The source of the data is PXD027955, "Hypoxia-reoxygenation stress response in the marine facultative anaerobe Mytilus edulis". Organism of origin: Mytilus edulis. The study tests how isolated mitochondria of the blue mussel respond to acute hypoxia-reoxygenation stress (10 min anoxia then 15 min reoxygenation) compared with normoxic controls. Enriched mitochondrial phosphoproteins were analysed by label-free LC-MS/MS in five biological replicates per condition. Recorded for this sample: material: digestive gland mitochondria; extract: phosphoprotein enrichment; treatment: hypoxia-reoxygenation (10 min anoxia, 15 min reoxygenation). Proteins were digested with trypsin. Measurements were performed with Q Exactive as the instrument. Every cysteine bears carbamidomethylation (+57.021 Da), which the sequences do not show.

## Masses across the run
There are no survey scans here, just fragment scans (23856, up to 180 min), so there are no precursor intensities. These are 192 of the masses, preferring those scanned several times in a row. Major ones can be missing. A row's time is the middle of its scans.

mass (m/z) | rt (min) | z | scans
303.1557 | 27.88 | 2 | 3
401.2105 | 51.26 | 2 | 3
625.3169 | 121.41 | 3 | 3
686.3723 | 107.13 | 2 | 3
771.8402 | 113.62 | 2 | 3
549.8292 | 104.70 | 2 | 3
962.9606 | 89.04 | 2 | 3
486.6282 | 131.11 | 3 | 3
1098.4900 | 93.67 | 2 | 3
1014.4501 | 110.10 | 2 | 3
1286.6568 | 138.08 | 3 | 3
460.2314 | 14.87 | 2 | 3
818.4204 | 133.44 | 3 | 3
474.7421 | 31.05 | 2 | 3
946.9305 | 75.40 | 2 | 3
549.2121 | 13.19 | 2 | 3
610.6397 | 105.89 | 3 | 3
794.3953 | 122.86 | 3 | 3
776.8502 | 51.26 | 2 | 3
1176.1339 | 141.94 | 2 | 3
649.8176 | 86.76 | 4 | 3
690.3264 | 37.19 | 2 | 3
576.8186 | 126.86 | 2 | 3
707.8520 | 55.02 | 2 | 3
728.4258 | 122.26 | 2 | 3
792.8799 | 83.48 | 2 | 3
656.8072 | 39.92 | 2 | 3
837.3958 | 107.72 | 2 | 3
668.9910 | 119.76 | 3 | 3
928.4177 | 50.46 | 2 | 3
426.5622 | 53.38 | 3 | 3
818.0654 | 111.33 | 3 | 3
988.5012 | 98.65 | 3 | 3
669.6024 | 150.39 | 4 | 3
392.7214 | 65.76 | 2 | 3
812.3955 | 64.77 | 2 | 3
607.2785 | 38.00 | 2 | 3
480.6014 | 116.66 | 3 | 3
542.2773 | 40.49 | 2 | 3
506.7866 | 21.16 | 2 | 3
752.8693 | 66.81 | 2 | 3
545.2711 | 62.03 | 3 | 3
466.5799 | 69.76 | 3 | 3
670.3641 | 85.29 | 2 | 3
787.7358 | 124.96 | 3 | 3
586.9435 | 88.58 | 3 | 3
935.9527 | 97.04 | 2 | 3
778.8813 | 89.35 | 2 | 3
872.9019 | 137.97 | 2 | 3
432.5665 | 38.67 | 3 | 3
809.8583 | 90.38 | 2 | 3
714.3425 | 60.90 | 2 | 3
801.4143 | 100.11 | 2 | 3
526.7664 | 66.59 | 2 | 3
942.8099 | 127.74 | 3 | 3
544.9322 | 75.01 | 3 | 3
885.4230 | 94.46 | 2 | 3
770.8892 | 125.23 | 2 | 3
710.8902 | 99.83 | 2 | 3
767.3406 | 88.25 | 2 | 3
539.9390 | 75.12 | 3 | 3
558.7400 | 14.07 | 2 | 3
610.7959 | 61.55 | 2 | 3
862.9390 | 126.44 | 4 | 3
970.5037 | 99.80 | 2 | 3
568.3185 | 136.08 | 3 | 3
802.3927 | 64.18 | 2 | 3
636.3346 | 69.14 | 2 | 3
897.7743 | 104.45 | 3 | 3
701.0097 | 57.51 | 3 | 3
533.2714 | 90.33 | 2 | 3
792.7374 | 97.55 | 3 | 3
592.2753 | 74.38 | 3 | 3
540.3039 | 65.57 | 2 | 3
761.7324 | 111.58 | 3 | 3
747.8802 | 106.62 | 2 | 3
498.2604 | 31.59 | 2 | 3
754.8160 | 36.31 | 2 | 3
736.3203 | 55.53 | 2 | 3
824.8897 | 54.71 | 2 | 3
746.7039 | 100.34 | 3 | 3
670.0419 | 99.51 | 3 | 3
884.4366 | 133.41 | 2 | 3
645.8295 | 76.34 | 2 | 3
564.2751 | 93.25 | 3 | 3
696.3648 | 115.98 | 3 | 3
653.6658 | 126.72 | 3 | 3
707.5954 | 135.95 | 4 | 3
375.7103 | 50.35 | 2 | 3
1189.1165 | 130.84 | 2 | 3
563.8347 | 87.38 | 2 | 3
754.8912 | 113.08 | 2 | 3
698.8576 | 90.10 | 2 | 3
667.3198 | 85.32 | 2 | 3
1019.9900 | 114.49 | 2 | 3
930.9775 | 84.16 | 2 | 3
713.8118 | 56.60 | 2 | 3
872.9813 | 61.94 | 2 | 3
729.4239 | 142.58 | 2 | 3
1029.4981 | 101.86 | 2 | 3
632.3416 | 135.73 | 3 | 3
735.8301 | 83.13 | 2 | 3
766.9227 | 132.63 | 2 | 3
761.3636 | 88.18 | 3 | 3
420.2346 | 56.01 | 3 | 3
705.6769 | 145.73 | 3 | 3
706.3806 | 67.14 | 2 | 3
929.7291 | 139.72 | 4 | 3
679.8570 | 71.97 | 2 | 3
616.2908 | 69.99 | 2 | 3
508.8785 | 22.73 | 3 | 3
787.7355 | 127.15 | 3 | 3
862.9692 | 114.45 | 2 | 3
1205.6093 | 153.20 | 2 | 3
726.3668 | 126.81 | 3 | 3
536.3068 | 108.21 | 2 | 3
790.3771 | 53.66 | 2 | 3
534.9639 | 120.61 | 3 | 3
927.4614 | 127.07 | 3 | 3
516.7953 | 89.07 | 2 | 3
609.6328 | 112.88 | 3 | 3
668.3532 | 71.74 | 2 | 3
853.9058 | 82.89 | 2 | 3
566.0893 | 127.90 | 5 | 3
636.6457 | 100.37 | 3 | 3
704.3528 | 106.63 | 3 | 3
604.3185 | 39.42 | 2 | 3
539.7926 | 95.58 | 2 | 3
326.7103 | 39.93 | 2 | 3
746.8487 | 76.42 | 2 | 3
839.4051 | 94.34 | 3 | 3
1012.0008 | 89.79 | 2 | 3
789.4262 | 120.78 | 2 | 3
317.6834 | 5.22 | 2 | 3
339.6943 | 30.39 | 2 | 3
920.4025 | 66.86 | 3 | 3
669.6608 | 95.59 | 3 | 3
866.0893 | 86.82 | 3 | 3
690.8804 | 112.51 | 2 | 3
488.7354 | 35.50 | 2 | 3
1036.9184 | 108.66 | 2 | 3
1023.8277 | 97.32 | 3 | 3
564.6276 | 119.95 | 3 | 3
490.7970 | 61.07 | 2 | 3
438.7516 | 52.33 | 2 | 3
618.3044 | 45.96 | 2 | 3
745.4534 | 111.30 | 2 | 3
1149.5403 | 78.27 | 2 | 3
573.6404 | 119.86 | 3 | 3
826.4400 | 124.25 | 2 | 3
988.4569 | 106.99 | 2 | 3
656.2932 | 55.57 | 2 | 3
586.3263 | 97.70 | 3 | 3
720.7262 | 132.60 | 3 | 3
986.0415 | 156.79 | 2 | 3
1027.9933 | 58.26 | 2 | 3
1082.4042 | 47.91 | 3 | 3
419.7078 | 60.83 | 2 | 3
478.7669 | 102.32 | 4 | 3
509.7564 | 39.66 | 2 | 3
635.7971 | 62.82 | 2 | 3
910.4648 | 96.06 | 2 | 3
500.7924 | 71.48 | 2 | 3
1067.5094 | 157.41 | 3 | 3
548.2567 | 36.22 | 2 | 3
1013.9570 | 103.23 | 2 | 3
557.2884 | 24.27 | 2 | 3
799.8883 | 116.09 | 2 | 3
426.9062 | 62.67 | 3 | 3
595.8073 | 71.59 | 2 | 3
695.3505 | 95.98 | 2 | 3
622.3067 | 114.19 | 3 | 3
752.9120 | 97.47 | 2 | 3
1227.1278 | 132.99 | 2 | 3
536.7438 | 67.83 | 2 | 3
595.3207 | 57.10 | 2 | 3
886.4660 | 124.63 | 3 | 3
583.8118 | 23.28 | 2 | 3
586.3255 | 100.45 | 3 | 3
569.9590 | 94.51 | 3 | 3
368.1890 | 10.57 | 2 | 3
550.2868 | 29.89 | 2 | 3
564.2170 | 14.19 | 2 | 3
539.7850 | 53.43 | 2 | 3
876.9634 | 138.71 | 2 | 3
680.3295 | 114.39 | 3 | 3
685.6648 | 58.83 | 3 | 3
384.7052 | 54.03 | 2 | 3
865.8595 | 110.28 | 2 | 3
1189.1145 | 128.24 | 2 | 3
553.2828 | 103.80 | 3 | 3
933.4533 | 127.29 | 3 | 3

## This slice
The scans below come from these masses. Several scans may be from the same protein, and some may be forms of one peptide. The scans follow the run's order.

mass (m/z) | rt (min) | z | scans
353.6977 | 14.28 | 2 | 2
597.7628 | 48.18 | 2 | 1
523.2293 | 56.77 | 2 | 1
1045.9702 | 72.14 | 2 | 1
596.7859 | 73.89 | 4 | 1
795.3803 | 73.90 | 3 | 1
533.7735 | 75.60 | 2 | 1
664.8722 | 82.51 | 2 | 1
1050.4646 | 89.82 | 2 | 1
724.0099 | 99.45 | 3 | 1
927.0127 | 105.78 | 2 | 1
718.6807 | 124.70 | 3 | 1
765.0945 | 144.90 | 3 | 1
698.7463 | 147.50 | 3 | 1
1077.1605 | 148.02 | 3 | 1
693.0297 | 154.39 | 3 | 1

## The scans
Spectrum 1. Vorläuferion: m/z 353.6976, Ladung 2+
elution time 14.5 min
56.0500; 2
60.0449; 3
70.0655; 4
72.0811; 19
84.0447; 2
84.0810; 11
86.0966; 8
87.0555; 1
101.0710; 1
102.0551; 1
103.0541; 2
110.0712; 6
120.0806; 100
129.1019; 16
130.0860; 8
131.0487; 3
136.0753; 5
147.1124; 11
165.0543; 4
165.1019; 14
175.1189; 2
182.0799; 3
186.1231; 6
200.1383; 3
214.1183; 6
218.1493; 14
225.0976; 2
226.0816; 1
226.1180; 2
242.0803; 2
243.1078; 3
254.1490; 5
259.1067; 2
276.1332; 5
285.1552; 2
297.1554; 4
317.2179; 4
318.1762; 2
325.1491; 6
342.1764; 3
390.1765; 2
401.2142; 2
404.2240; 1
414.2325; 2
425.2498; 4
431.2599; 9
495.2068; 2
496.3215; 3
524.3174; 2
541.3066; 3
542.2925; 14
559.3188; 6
Peptide matches:
1. KAAMSAK	30%
2. something else	70%
What each peak is:
60.0449 → immonium S
84.0810 → immonium K-NH3
129.1019 → y1-H2O
130.0860 → y1-NH3
147.1124 → y1
200.1383 → b2
218.1493 → y2
254.1490 → b3-NH3

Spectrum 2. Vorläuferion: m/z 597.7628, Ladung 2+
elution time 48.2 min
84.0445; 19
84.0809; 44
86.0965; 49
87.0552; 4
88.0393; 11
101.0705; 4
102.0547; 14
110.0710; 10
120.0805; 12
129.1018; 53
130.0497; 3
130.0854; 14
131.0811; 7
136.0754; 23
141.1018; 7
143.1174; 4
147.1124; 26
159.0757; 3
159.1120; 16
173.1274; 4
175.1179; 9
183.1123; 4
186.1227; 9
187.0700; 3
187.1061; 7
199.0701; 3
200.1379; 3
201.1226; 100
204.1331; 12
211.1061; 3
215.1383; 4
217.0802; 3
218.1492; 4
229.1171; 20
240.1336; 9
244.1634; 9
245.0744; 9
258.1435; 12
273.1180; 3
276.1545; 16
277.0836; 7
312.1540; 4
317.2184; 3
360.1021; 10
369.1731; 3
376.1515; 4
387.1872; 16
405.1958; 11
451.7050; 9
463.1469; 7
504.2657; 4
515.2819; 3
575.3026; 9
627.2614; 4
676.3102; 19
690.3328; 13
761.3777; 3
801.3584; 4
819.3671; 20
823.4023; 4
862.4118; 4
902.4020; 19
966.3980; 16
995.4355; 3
Peptide matches:
1. DIM[Oxidation]EDAVEEK	99%
What each peak is:
84.0445 → immonium E-H2O
84.0809 → immonium K-NH3
86.0965 → immonium L/I
88.0393 → a1
102.0547 → immonium E
129.1018 → y1-H2O
130.0854 → y1-NH3
147.1124 → y1
159.0757 → int DA-CO
187.0700 → int DA
201.1226 → a2
211.1061 → b2-H2O
217.0802 → int ED-CO
229.1171 → b2
245.0744 → int ED
258.1435 → y2-H2O
276.1545 → y2
277.0836 → int M[Oxidation]E
312.1540 → b3-CH4SO
376.1515 → b3
387.1872 → y3-H2O
405.1958 → y3
463.1469 → int M[Oxidation]EDA
504.2657 → y4
575.3026 → y5
627.2614 → b6-CH4SO
690.3328 → y6
801.3584 → y7-H2O
819.3671 → y7
902.4020 → y8-CH4SO
966.3980 → y8

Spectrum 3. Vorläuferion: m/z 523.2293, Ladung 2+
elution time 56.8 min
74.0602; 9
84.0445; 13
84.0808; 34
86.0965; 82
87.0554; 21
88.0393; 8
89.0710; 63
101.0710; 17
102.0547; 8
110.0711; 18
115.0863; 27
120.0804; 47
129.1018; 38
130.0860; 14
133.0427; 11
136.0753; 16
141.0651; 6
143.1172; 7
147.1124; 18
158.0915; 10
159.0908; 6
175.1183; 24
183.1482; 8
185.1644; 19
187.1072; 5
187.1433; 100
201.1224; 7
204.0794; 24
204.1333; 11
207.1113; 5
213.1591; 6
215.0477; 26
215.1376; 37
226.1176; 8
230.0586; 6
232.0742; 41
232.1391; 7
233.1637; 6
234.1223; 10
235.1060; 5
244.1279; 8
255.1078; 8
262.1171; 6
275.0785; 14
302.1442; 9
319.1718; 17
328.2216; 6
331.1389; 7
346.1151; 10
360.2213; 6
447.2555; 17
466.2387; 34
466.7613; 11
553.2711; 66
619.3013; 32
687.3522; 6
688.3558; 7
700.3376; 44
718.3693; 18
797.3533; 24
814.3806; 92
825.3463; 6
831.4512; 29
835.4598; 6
Peptide matches:
1. ACNFSFSGR	99%
What each peak is:
87.0554 → immonium N
120.0804 → immonium F
133.0427 → immonium C(cam)
158.0915 → y1-NH3
175.1183 → y1
204.0794 → a2
232.0742 → b2
232.1391 → y2
302.1442 → y3-NH3
319.1718 → y3
346.1151 → b3
466.2387 → y4
553.2711 → y5
700.3376 → y6
797.3533 → y7-NH3
814.3806 → y7

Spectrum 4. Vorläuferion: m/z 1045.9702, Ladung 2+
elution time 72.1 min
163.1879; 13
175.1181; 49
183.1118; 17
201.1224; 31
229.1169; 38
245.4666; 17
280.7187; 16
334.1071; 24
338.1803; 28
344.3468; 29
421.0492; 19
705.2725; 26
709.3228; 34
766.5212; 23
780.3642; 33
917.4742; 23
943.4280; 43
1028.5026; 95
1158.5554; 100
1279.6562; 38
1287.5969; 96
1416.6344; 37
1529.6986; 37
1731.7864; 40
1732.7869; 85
Peptide matches:
1. EVMSDLEESKYQNAEYR	99%
What each peak is:
175.1181 → y1
201.1224 → a2
229.1169 → b2
334.1071 → int MSD
338.1803 → y2
780.3642 → y6
943.4280 → y7
1158.5554 → y9
1287.5969 → y10
1416.6344 → y11
1529.6986 → y12
1731.7864 → y14

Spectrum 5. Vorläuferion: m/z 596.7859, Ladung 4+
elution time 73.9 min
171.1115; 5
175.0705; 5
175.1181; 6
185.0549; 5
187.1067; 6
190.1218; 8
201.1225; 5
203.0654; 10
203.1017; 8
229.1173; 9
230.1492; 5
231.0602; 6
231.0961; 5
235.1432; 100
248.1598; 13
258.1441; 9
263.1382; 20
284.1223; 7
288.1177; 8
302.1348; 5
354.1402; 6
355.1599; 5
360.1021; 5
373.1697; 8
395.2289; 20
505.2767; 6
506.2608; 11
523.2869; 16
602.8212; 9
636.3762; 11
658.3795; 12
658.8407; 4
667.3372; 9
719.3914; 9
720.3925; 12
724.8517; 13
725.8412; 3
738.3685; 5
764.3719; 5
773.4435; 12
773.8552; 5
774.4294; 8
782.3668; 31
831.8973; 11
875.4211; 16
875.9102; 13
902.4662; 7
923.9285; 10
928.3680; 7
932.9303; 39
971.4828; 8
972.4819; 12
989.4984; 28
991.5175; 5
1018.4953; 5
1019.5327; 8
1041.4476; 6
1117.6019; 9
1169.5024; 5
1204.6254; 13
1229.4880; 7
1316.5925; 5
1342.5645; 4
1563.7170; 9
Peptide matches:
1. YVSGIDSVDDESKSEHIQFTK	99%
What each peak is:
171.1115 → int GI
175.0705 → int DS-CO
185.0549 → int DS-H2O
187.1067 → int VS
201.1225 → int ID-CO
203.0654 → int DS
229.1173 → int ID
230.1492 → y2-H2O
231.0602 → int DD
235.1432 → a2
248.1598 → y2
258.1441 → int SGI
263.1382 → b2
284.1223 → int DSV-H2O
302.1348 → int DSV
354.1402 → int SEH
360.1021 → int DDE
373.1697 → int SGID
395.2289 → y3
505.2767 → y4-H2O
506.2608 → y4-NH3
523.2869 → y4
602.8212 → y10++
636.3762 → y5
658.8407 → y11-NH3++
667.3372 → y11++
724.8517 → y12++
773.4435 → y6
773.8552 → y13-NH3++
782.3668 → y13++
831.8973 → y14++
875.4211 → y15++
902.4662 → y7
923.9285 → y16-H2O++
932.9303 → y16++
971.4828 → y8-H2O
972.4819 → y8-NH3
989.4984 → y8
1117.6019 → y9
1204.6254 → y10
1563.7170 → y13

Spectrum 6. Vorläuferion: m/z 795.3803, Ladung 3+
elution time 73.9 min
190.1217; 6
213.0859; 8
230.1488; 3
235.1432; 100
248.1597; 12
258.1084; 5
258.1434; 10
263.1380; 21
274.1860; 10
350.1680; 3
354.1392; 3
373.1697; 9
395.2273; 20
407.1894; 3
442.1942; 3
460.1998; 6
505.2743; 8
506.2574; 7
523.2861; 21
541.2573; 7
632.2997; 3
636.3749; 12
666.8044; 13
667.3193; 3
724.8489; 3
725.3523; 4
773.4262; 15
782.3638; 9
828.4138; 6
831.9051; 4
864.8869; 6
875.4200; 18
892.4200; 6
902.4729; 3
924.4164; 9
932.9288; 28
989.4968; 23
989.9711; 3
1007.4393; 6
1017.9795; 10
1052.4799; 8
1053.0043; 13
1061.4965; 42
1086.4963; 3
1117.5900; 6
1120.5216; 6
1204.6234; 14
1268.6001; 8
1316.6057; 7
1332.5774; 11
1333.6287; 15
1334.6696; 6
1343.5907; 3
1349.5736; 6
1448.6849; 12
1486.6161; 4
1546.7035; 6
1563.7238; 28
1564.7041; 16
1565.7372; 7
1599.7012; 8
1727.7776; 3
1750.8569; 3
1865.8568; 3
The same neutral mass as scan 5, in a different charge state and at about the same time. Shared peaks include scan 5's y9, y10, y12++, y13, y13++, y14++, y15++ and y16++.
Peptide matches:
1. YVSGIDSVDDESKSEHIQFTK	99%
What each peak is:
230.1488 → y2-H2O
235.1432 → a2
248.1597 → y2
258.1434 → int SGI
263.1380 → b2
350.1680 → b3
354.1392 → int SEH
373.1697 → int SGID
395.2273 → y3
407.1894 → b4
460.1998 → int DESK
505.2743 → y4-H2O
506.2574 → y4-NH3
523.2861 → y4
636.3749 → y5
724.8489 → y12++
725.3523 → y12++ isotope
773.4262 → y6
782.3638 → y13++
831.9051 → y14++
875.4200 → y15++
902.4729 → y7
924.4164 → y16-NH3++
932.9288 → y16++
989.4968 → y8
1017.9795 → y18++
1052.4799 → y19-H2O++
1061.4965 → y19++
1117.5900 → y9
1204.6234 → y10
1448.6849 → y12
1546.7035 → y13-NH3
1563.7238 → y13

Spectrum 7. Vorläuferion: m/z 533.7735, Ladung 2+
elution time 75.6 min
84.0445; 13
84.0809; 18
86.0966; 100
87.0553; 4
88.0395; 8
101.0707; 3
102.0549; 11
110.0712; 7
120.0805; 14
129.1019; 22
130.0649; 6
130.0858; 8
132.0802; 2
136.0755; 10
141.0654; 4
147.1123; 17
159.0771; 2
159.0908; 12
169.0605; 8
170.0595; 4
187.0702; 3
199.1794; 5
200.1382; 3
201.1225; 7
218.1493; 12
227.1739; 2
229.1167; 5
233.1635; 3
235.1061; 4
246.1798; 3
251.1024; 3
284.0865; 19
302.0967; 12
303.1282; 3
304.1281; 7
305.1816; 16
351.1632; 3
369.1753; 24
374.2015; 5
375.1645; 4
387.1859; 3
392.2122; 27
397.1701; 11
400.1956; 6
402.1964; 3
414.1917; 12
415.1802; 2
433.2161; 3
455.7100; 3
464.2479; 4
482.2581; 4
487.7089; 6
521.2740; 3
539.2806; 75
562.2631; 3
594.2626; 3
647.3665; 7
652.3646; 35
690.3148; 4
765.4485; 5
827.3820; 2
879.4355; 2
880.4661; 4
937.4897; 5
Peptide matches:
1. EGDLIFSSAK	99%
What each peak is:
84.0445 → immonium E-H2O
84.0809 → immonium K-NH3
86.0966 → immonium L/I
88.0395 → immonium D
102.0549 → a1
120.0805 → immonium F
129.1019 → y1-H2O
130.0858 → y1-NH3
147.1123 → y1
159.0771 → a2
169.0605 → b2-H2O
187.0702 → b2
199.1794 → int LI-CO
200.1382 → y2-H2O
201.1225 → y2-NH3
218.1493 → y2
227.1739 → int LI
229.1167 → int DL
235.1061 → int FS
284.0865 → b3-H2O
302.0967 → b3
305.1816 → y3
374.2015 → y4-H2O
387.1859 → a4
392.2122 → y4
397.1701 → b4-H2O
415.1802 → b4
521.2740 → y5-H2O
539.2806 → y5
652.3646 → y6
765.4485 → y7
880.4661 → y8
937.4897 → y9
Likely interfering peptide: RFEQEHM[Oxidation]VNWITSNVVK (4+, m/z 534.02): y2 246.1798, b3 433.2161, y6 647.3665, b5 690.3148, b6 827.3820

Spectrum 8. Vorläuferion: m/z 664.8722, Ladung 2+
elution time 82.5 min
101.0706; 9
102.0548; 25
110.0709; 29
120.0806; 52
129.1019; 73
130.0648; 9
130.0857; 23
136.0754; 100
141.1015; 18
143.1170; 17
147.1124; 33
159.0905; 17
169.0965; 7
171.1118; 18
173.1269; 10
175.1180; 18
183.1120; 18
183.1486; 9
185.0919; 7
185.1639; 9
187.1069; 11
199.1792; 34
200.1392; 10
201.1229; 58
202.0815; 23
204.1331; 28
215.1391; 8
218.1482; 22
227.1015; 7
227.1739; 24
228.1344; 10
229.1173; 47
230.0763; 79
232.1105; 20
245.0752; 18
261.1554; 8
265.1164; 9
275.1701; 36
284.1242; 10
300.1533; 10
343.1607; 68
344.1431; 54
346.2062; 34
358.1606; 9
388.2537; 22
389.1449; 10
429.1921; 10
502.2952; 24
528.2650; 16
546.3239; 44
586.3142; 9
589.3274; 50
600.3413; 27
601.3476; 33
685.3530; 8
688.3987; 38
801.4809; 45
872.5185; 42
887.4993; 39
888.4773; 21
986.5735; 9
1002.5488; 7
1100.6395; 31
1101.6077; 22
Peptide matches:
1. VEDLALVSGVGAAK	99%
What each peak is:
102.0548 → immonium E
129.1019 → y1-H2O
130.0857 → y1-NH3
147.1124 → y1
200.1392 → y2-H2O
201.1229 → a2
218.1482 → y2
228.1344 → int VGA
229.1173 → b2
300.1533 → int DLA
344.1431 → b3
346.2062 → y4
358.1606 → int EDL
502.2952 → y6
528.2650 → b5
589.3274 → y7
688.3987 → y8
801.4809 → y9
872.5185 → y10
1100.6395 → y12

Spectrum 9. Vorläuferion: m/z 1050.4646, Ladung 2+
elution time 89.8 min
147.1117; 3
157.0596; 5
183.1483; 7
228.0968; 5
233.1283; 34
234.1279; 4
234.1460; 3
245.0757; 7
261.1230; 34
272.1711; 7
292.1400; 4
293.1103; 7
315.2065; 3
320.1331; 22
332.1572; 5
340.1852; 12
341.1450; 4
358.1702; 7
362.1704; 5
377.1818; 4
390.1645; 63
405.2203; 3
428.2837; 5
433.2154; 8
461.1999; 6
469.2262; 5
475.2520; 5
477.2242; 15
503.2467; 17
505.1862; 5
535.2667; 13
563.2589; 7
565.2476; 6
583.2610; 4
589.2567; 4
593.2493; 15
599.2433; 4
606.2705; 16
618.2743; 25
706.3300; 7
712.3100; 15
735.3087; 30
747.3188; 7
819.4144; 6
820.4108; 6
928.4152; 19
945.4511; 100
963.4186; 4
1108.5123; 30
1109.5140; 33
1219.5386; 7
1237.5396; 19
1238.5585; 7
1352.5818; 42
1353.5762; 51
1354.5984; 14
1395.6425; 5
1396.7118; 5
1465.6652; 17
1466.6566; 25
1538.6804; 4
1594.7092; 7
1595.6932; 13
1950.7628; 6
Peptide matches:
1. SSAPYEIDEYPIEENESK	99%
What each peak is:
147.1117 → y1
157.0596 → b2-H2O
228.0968 → b3-H2O
234.1460 → y2
332.1572 → int APY
340.1852 → int PIE
390.1645 → int PYE
461.1999 → int APYE
469.2262 → int PIEE
477.2242 → y4
503.2467 → int PYEI
589.2567 → y5-NH3
606.2705 → y5
618.2743 → int PYEID
712.3100 → int PIEENE
735.3087 → y6
747.3188 → int PYEIDE
928.4152 → y8-NH3
945.4511 → y8
963.4186 → y16++
1108.5123 → y9
1109.5140 → y9 isotope
1219.5386 → y10-H2O
1237.5396 → y10
1352.5818 → y11
1353.5762 → y11 isotope
1465.6652 → y12
1466.6566 → y12 isotope
1594.7092 → y13

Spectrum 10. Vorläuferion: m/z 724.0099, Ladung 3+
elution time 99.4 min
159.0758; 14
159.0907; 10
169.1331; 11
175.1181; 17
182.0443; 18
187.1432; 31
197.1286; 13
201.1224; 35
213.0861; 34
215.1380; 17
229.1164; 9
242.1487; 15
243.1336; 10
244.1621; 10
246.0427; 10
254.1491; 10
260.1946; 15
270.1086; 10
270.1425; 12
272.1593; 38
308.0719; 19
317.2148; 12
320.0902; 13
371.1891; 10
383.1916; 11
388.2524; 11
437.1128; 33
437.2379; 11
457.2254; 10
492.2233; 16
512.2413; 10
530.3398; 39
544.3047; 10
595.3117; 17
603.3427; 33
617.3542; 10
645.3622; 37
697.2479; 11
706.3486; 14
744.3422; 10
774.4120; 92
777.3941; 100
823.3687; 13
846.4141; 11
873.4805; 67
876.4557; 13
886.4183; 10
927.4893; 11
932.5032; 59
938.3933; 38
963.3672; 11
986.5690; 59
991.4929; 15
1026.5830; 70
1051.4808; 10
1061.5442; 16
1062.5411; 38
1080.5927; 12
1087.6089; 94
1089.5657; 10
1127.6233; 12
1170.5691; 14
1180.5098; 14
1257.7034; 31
Peptide matches:
1. M[Oxidation]CEIM[Oxidation]SEGITLVEDINKR	99%
What each peak is:
175.1181 → y1
254.1491 → int GIT-H2O
272.1593 → int GIT
308.0719 → b2
437.1128 → b3
437.2379 → y7++
457.2254 → int LVED
530.3398 → y4
544.3047 → y9++
645.3622 → y5
697.2479 → b5
774.4120 → y6
873.4805 → y7
986.5690 → y8
1087.6089 → y9
1257.7034 → y11

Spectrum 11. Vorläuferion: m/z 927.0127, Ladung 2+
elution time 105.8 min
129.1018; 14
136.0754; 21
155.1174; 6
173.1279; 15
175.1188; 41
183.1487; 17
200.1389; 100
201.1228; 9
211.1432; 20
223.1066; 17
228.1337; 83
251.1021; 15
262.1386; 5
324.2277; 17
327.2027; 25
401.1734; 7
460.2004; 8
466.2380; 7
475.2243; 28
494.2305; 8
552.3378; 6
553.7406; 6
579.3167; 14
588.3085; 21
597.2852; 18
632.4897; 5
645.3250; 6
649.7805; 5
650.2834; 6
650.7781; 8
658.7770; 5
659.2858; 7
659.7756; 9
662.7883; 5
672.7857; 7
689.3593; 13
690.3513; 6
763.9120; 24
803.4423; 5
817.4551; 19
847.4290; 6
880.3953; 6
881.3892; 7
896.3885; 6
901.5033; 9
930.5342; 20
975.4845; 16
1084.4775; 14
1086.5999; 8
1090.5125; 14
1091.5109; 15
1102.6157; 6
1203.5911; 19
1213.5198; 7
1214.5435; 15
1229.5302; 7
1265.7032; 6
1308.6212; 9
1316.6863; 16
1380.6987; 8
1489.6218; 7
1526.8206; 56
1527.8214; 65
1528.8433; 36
Peptide matches:
1. NIVPILLDQHITAYDK	99%
What each peak is:
129.1018 → y1-H2O
136.0754 → immonium Y
200.1389 → a2
228.1337 → b2
262.1386 → y2
324.2277 → int PIL
327.2027 → b3
494.2305 → int LDQH
552.3378 → int PILLD
597.2852 → y5
763.9120 → y13++
847.4290 → y7
975.4845 → y8
1090.5125 → y9
1091.5109 → y9 isotope
1203.5911 → y10
1316.6863 → y11
1526.8206 → y13
1527.8214 → y13 isotope

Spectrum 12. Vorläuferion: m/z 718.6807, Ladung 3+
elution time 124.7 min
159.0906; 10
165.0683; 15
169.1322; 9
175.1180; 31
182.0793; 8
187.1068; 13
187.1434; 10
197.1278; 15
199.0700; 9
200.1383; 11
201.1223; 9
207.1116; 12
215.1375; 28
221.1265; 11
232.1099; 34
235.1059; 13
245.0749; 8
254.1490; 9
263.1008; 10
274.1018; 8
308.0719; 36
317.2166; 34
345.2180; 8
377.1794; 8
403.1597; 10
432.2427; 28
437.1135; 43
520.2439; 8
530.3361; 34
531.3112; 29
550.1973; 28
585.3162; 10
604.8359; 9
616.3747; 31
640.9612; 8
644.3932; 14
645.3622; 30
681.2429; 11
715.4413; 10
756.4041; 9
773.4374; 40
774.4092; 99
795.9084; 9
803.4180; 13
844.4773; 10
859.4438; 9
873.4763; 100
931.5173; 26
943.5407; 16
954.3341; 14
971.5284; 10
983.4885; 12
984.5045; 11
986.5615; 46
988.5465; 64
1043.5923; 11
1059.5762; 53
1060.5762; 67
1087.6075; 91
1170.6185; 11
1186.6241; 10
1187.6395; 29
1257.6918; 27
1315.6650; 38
Compared with scan 10, this peptide measures about 15.99 Da lighter. The peaks in common include scan 10's b3, y1, y4, y5, y6, y7, y8 and y9.
Peptide matches:
1. M[Oxidation]CEIMSEGITLVEDINKR	99%
What each peak is:
175.1180 → y1
187.1434 → int IT-CO
197.1278 → int IT-H2O
215.1375 → int IT
245.0749 → int ED
274.1018 → int SEG
308.0719 → b2
403.1597 → int CEI
437.1135 → b3
530.3361 → y4
550.1973 → b4
645.3622 → y5
681.2429 → b5
756.4041 → y6-H2O
774.4092 → y6
873.4763 → y7
954.3341 → b8
986.5615 → y8
1087.6075 → y9

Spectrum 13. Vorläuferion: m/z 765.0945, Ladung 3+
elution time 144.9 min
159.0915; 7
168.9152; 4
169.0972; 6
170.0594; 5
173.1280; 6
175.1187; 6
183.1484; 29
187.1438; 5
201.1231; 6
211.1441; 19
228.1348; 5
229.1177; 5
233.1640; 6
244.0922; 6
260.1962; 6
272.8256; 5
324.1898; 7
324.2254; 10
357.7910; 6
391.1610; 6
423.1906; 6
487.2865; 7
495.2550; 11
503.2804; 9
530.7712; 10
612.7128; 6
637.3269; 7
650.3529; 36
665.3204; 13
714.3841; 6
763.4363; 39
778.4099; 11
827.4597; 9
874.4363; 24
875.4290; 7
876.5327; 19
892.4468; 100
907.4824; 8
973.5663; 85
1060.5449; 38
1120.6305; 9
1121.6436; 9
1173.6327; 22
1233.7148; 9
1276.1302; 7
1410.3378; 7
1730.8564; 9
Peptide matches:
1. ELVGHELNPALFPILFDQIK	99%
What each peak is:
169.0972 → int PA
183.1484 → int PI-CO
211.1441 → int PI
228.1348 → int LN
244.0922 → int DQ
260.1962 → y2
324.1898 → b3-H2O
324.2254 → int PIL
391.1610 → int FDQ
487.2865 → y8++
495.2550 → b9++
503.2804 → y4
530.7712 → b10++
637.3269 → a6
650.3529 → y5
665.3204 → b6
714.3841 → int PILFDQ
763.4363 → y6
778.4099 → b7
874.4363 → b8-H2O
875.4290 → b8-NH3
876.5327 → y7
892.4468 → b8
973.5663 → y8
1060.5449 → b10
1120.6305 → y9
1121.6436 → y9 isotope
1173.6327 → b11
1233.7148 → y10

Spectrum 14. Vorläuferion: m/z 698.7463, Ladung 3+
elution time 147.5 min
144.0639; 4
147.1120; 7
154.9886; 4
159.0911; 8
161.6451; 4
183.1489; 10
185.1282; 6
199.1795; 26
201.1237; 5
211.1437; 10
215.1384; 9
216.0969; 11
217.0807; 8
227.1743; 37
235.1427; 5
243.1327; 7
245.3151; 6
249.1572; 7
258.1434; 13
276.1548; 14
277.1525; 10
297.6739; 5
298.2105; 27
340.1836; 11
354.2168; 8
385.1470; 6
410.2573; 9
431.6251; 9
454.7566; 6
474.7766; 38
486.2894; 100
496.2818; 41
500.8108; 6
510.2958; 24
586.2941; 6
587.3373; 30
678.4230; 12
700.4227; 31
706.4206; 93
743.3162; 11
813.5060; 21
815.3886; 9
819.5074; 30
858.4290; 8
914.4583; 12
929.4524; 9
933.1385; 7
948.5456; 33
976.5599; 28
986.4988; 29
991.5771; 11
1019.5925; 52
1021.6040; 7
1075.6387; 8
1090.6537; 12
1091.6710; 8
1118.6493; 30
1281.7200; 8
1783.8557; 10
Peptide matches:
1. REPLPLLEAVYLLTPIEK	99%
What each peak is:
147.1120 → y1
183.1489 → int PL-CO
199.1795 → int LL-CO
211.1437 → int PL
215.1384 → int LT
227.1743 → int LL
243.1327 → int LE
249.1572 → int YL-CO
258.1434 → y2-H2O
276.1548 → y2
277.1525 → int YL
340.1836 → int EPL
410.2573 → b7++
474.7766 → b8++
486.2894 → y4
496.2818 → b4
510.2958 → b9++
587.3373 → y5
678.4230 → a6
700.4227 → y6
706.4206 → b6
813.5060 → y7
819.5074 → b7
948.5456 → b8
976.5599 → y8
1019.5925 → b9
1075.6387 → y9
1090.6537 → a10
1118.6493 → b10
1281.7200 → b11

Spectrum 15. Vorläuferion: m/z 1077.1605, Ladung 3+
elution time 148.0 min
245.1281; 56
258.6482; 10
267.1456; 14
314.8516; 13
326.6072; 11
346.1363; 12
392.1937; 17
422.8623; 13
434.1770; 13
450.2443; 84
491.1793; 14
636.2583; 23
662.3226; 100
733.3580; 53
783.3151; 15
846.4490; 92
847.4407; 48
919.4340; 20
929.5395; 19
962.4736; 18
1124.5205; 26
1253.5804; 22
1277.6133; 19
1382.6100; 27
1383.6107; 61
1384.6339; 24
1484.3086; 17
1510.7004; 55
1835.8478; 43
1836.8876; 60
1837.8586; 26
Peptide matches:
1. FPFFEDTFSEFPEVKEEYDLAPDFQR	90%
What each peak is:
245.1281 → b2
392.1937 → b3
450.2443 → y3
636.2583 → int PFFED
662.3226 → y5
733.3580 → y6
783.3151 → b6
846.4490 → y7
1124.5205 → y9
1253.5804 → y10
1382.6100 → y11
1510.7004 → y12
1835.8478 → y15

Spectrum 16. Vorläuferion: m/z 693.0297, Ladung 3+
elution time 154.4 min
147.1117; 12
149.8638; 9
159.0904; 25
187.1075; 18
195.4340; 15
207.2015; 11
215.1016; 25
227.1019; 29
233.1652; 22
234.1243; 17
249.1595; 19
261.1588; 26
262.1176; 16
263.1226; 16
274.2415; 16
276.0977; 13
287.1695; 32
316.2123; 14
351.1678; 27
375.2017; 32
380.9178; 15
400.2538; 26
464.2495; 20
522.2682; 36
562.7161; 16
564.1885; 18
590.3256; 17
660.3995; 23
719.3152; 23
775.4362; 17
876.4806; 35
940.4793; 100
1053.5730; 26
Peptide matches:
1. IFNFLPEYITDFIIGM[Oxidation]K	99%
What each peak is:
147.1117 → y1
233.1652 → a2
261.1588 → b2
287.1695 → y3-CH4SO
351.1678 → y3
375.2017 → b3
400.2538 → y4-CH4SO
464.2495 → y4
522.2682 → b4
775.4362 → y7-CH4SO
876.4806 → y8-CH4SO
940.4793 → y8
1053.5730 → y9

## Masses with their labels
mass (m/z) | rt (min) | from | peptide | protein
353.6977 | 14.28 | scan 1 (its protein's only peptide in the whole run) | KAAMSAK (only a guess) | Uncharacterized protein (A0A8S3VND6), if the peptide is right (rests on one peptide)
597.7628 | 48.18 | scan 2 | DIM[Oxidation]EDAVEEK | STXBP1 (A0A8S3UIT7)
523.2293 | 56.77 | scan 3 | ACNFSFSGR | Eukaryotic translation initiation factor 3 subunit I (A0A8S3RJH3)
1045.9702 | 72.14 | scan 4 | EVMSDLEESKYQNAEYR | AMP deaminase 2 (A0A8S3SWV5)
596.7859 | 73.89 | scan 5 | YVSGIDSVDDESKSEHIQFTK | AMP deaminase 2 (A0A8S3SWV5)
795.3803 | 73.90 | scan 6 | YVSGIDSVDDESKSEHIQFTK | AMP deaminase 2 (A0A8S3SWV5)
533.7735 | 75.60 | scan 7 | EGDLIFSSAK | Eukaryotic translation initiation factor 3 subunit I (A0A8S3RJH3)
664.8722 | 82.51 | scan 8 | VEDLALVSGVGAAK | Endonuclease/exonuclease/phosphatase family domain-containing protein 1 (A0A8S3QGN7)
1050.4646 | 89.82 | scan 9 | SSAPYEIDEYPIEENESK | AMP deaminase 2 (A0A8S3SWV5)
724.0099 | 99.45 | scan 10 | M[Oxidation]CEIM[Oxidation]SEGITLVEDINKR | STXBP1 (A0A8S3UIT7)
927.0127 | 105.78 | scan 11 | NIVPILLDQHITAYDK | STXBP1 (A0A8S3UIT7)
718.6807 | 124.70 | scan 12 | M[Oxidation]CEIMSEGITLVEDINKR | STXBP1 (A0A8S3UIT7)
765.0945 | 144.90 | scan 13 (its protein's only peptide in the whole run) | ELVGHELNPALFPILFDQIK | Neurofibromin (A0A8S3UA92) (rests on one peptide)
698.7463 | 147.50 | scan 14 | REPLPLLEAVYLLTPIEK | STXBP1 (A0A8S3UIT7)
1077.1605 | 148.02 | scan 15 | FPFFEDTFSEFPEVKEEYDLAPDFQR | AMP deaminase 2 (A0A8S3SWV5)
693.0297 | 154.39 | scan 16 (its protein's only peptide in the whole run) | IFNFLPEYITDFIIGM[Oxidation]K | guanylate cyclase (A0A8S3VPQ6) (rests on one peptide)

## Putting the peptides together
- Scans 2, 10, 11, 12 and 14: 4 peptides of STXBP1 (MEDL_53419, A0A8S3UIT7). These scans cover residues 44-79, 386-401 and 490-499 of its 596 residues.
- Scans 3 and 7: 2 peptides of Eukaryotic translation initiation factor 3 subunit I (MEDL_20855, A0A8S3RJH3). These scans cover residues 21-30 and 98-106 of its 320 residues.
- Scans 4, 5, 6, 9 and 15: 4 peptides of AMP deaminase 2 (MEDL_34808, A0A8S3SWV5). These scans cover residues 64-81, 167-192, 496-512 and 592-612 of its 846 residues.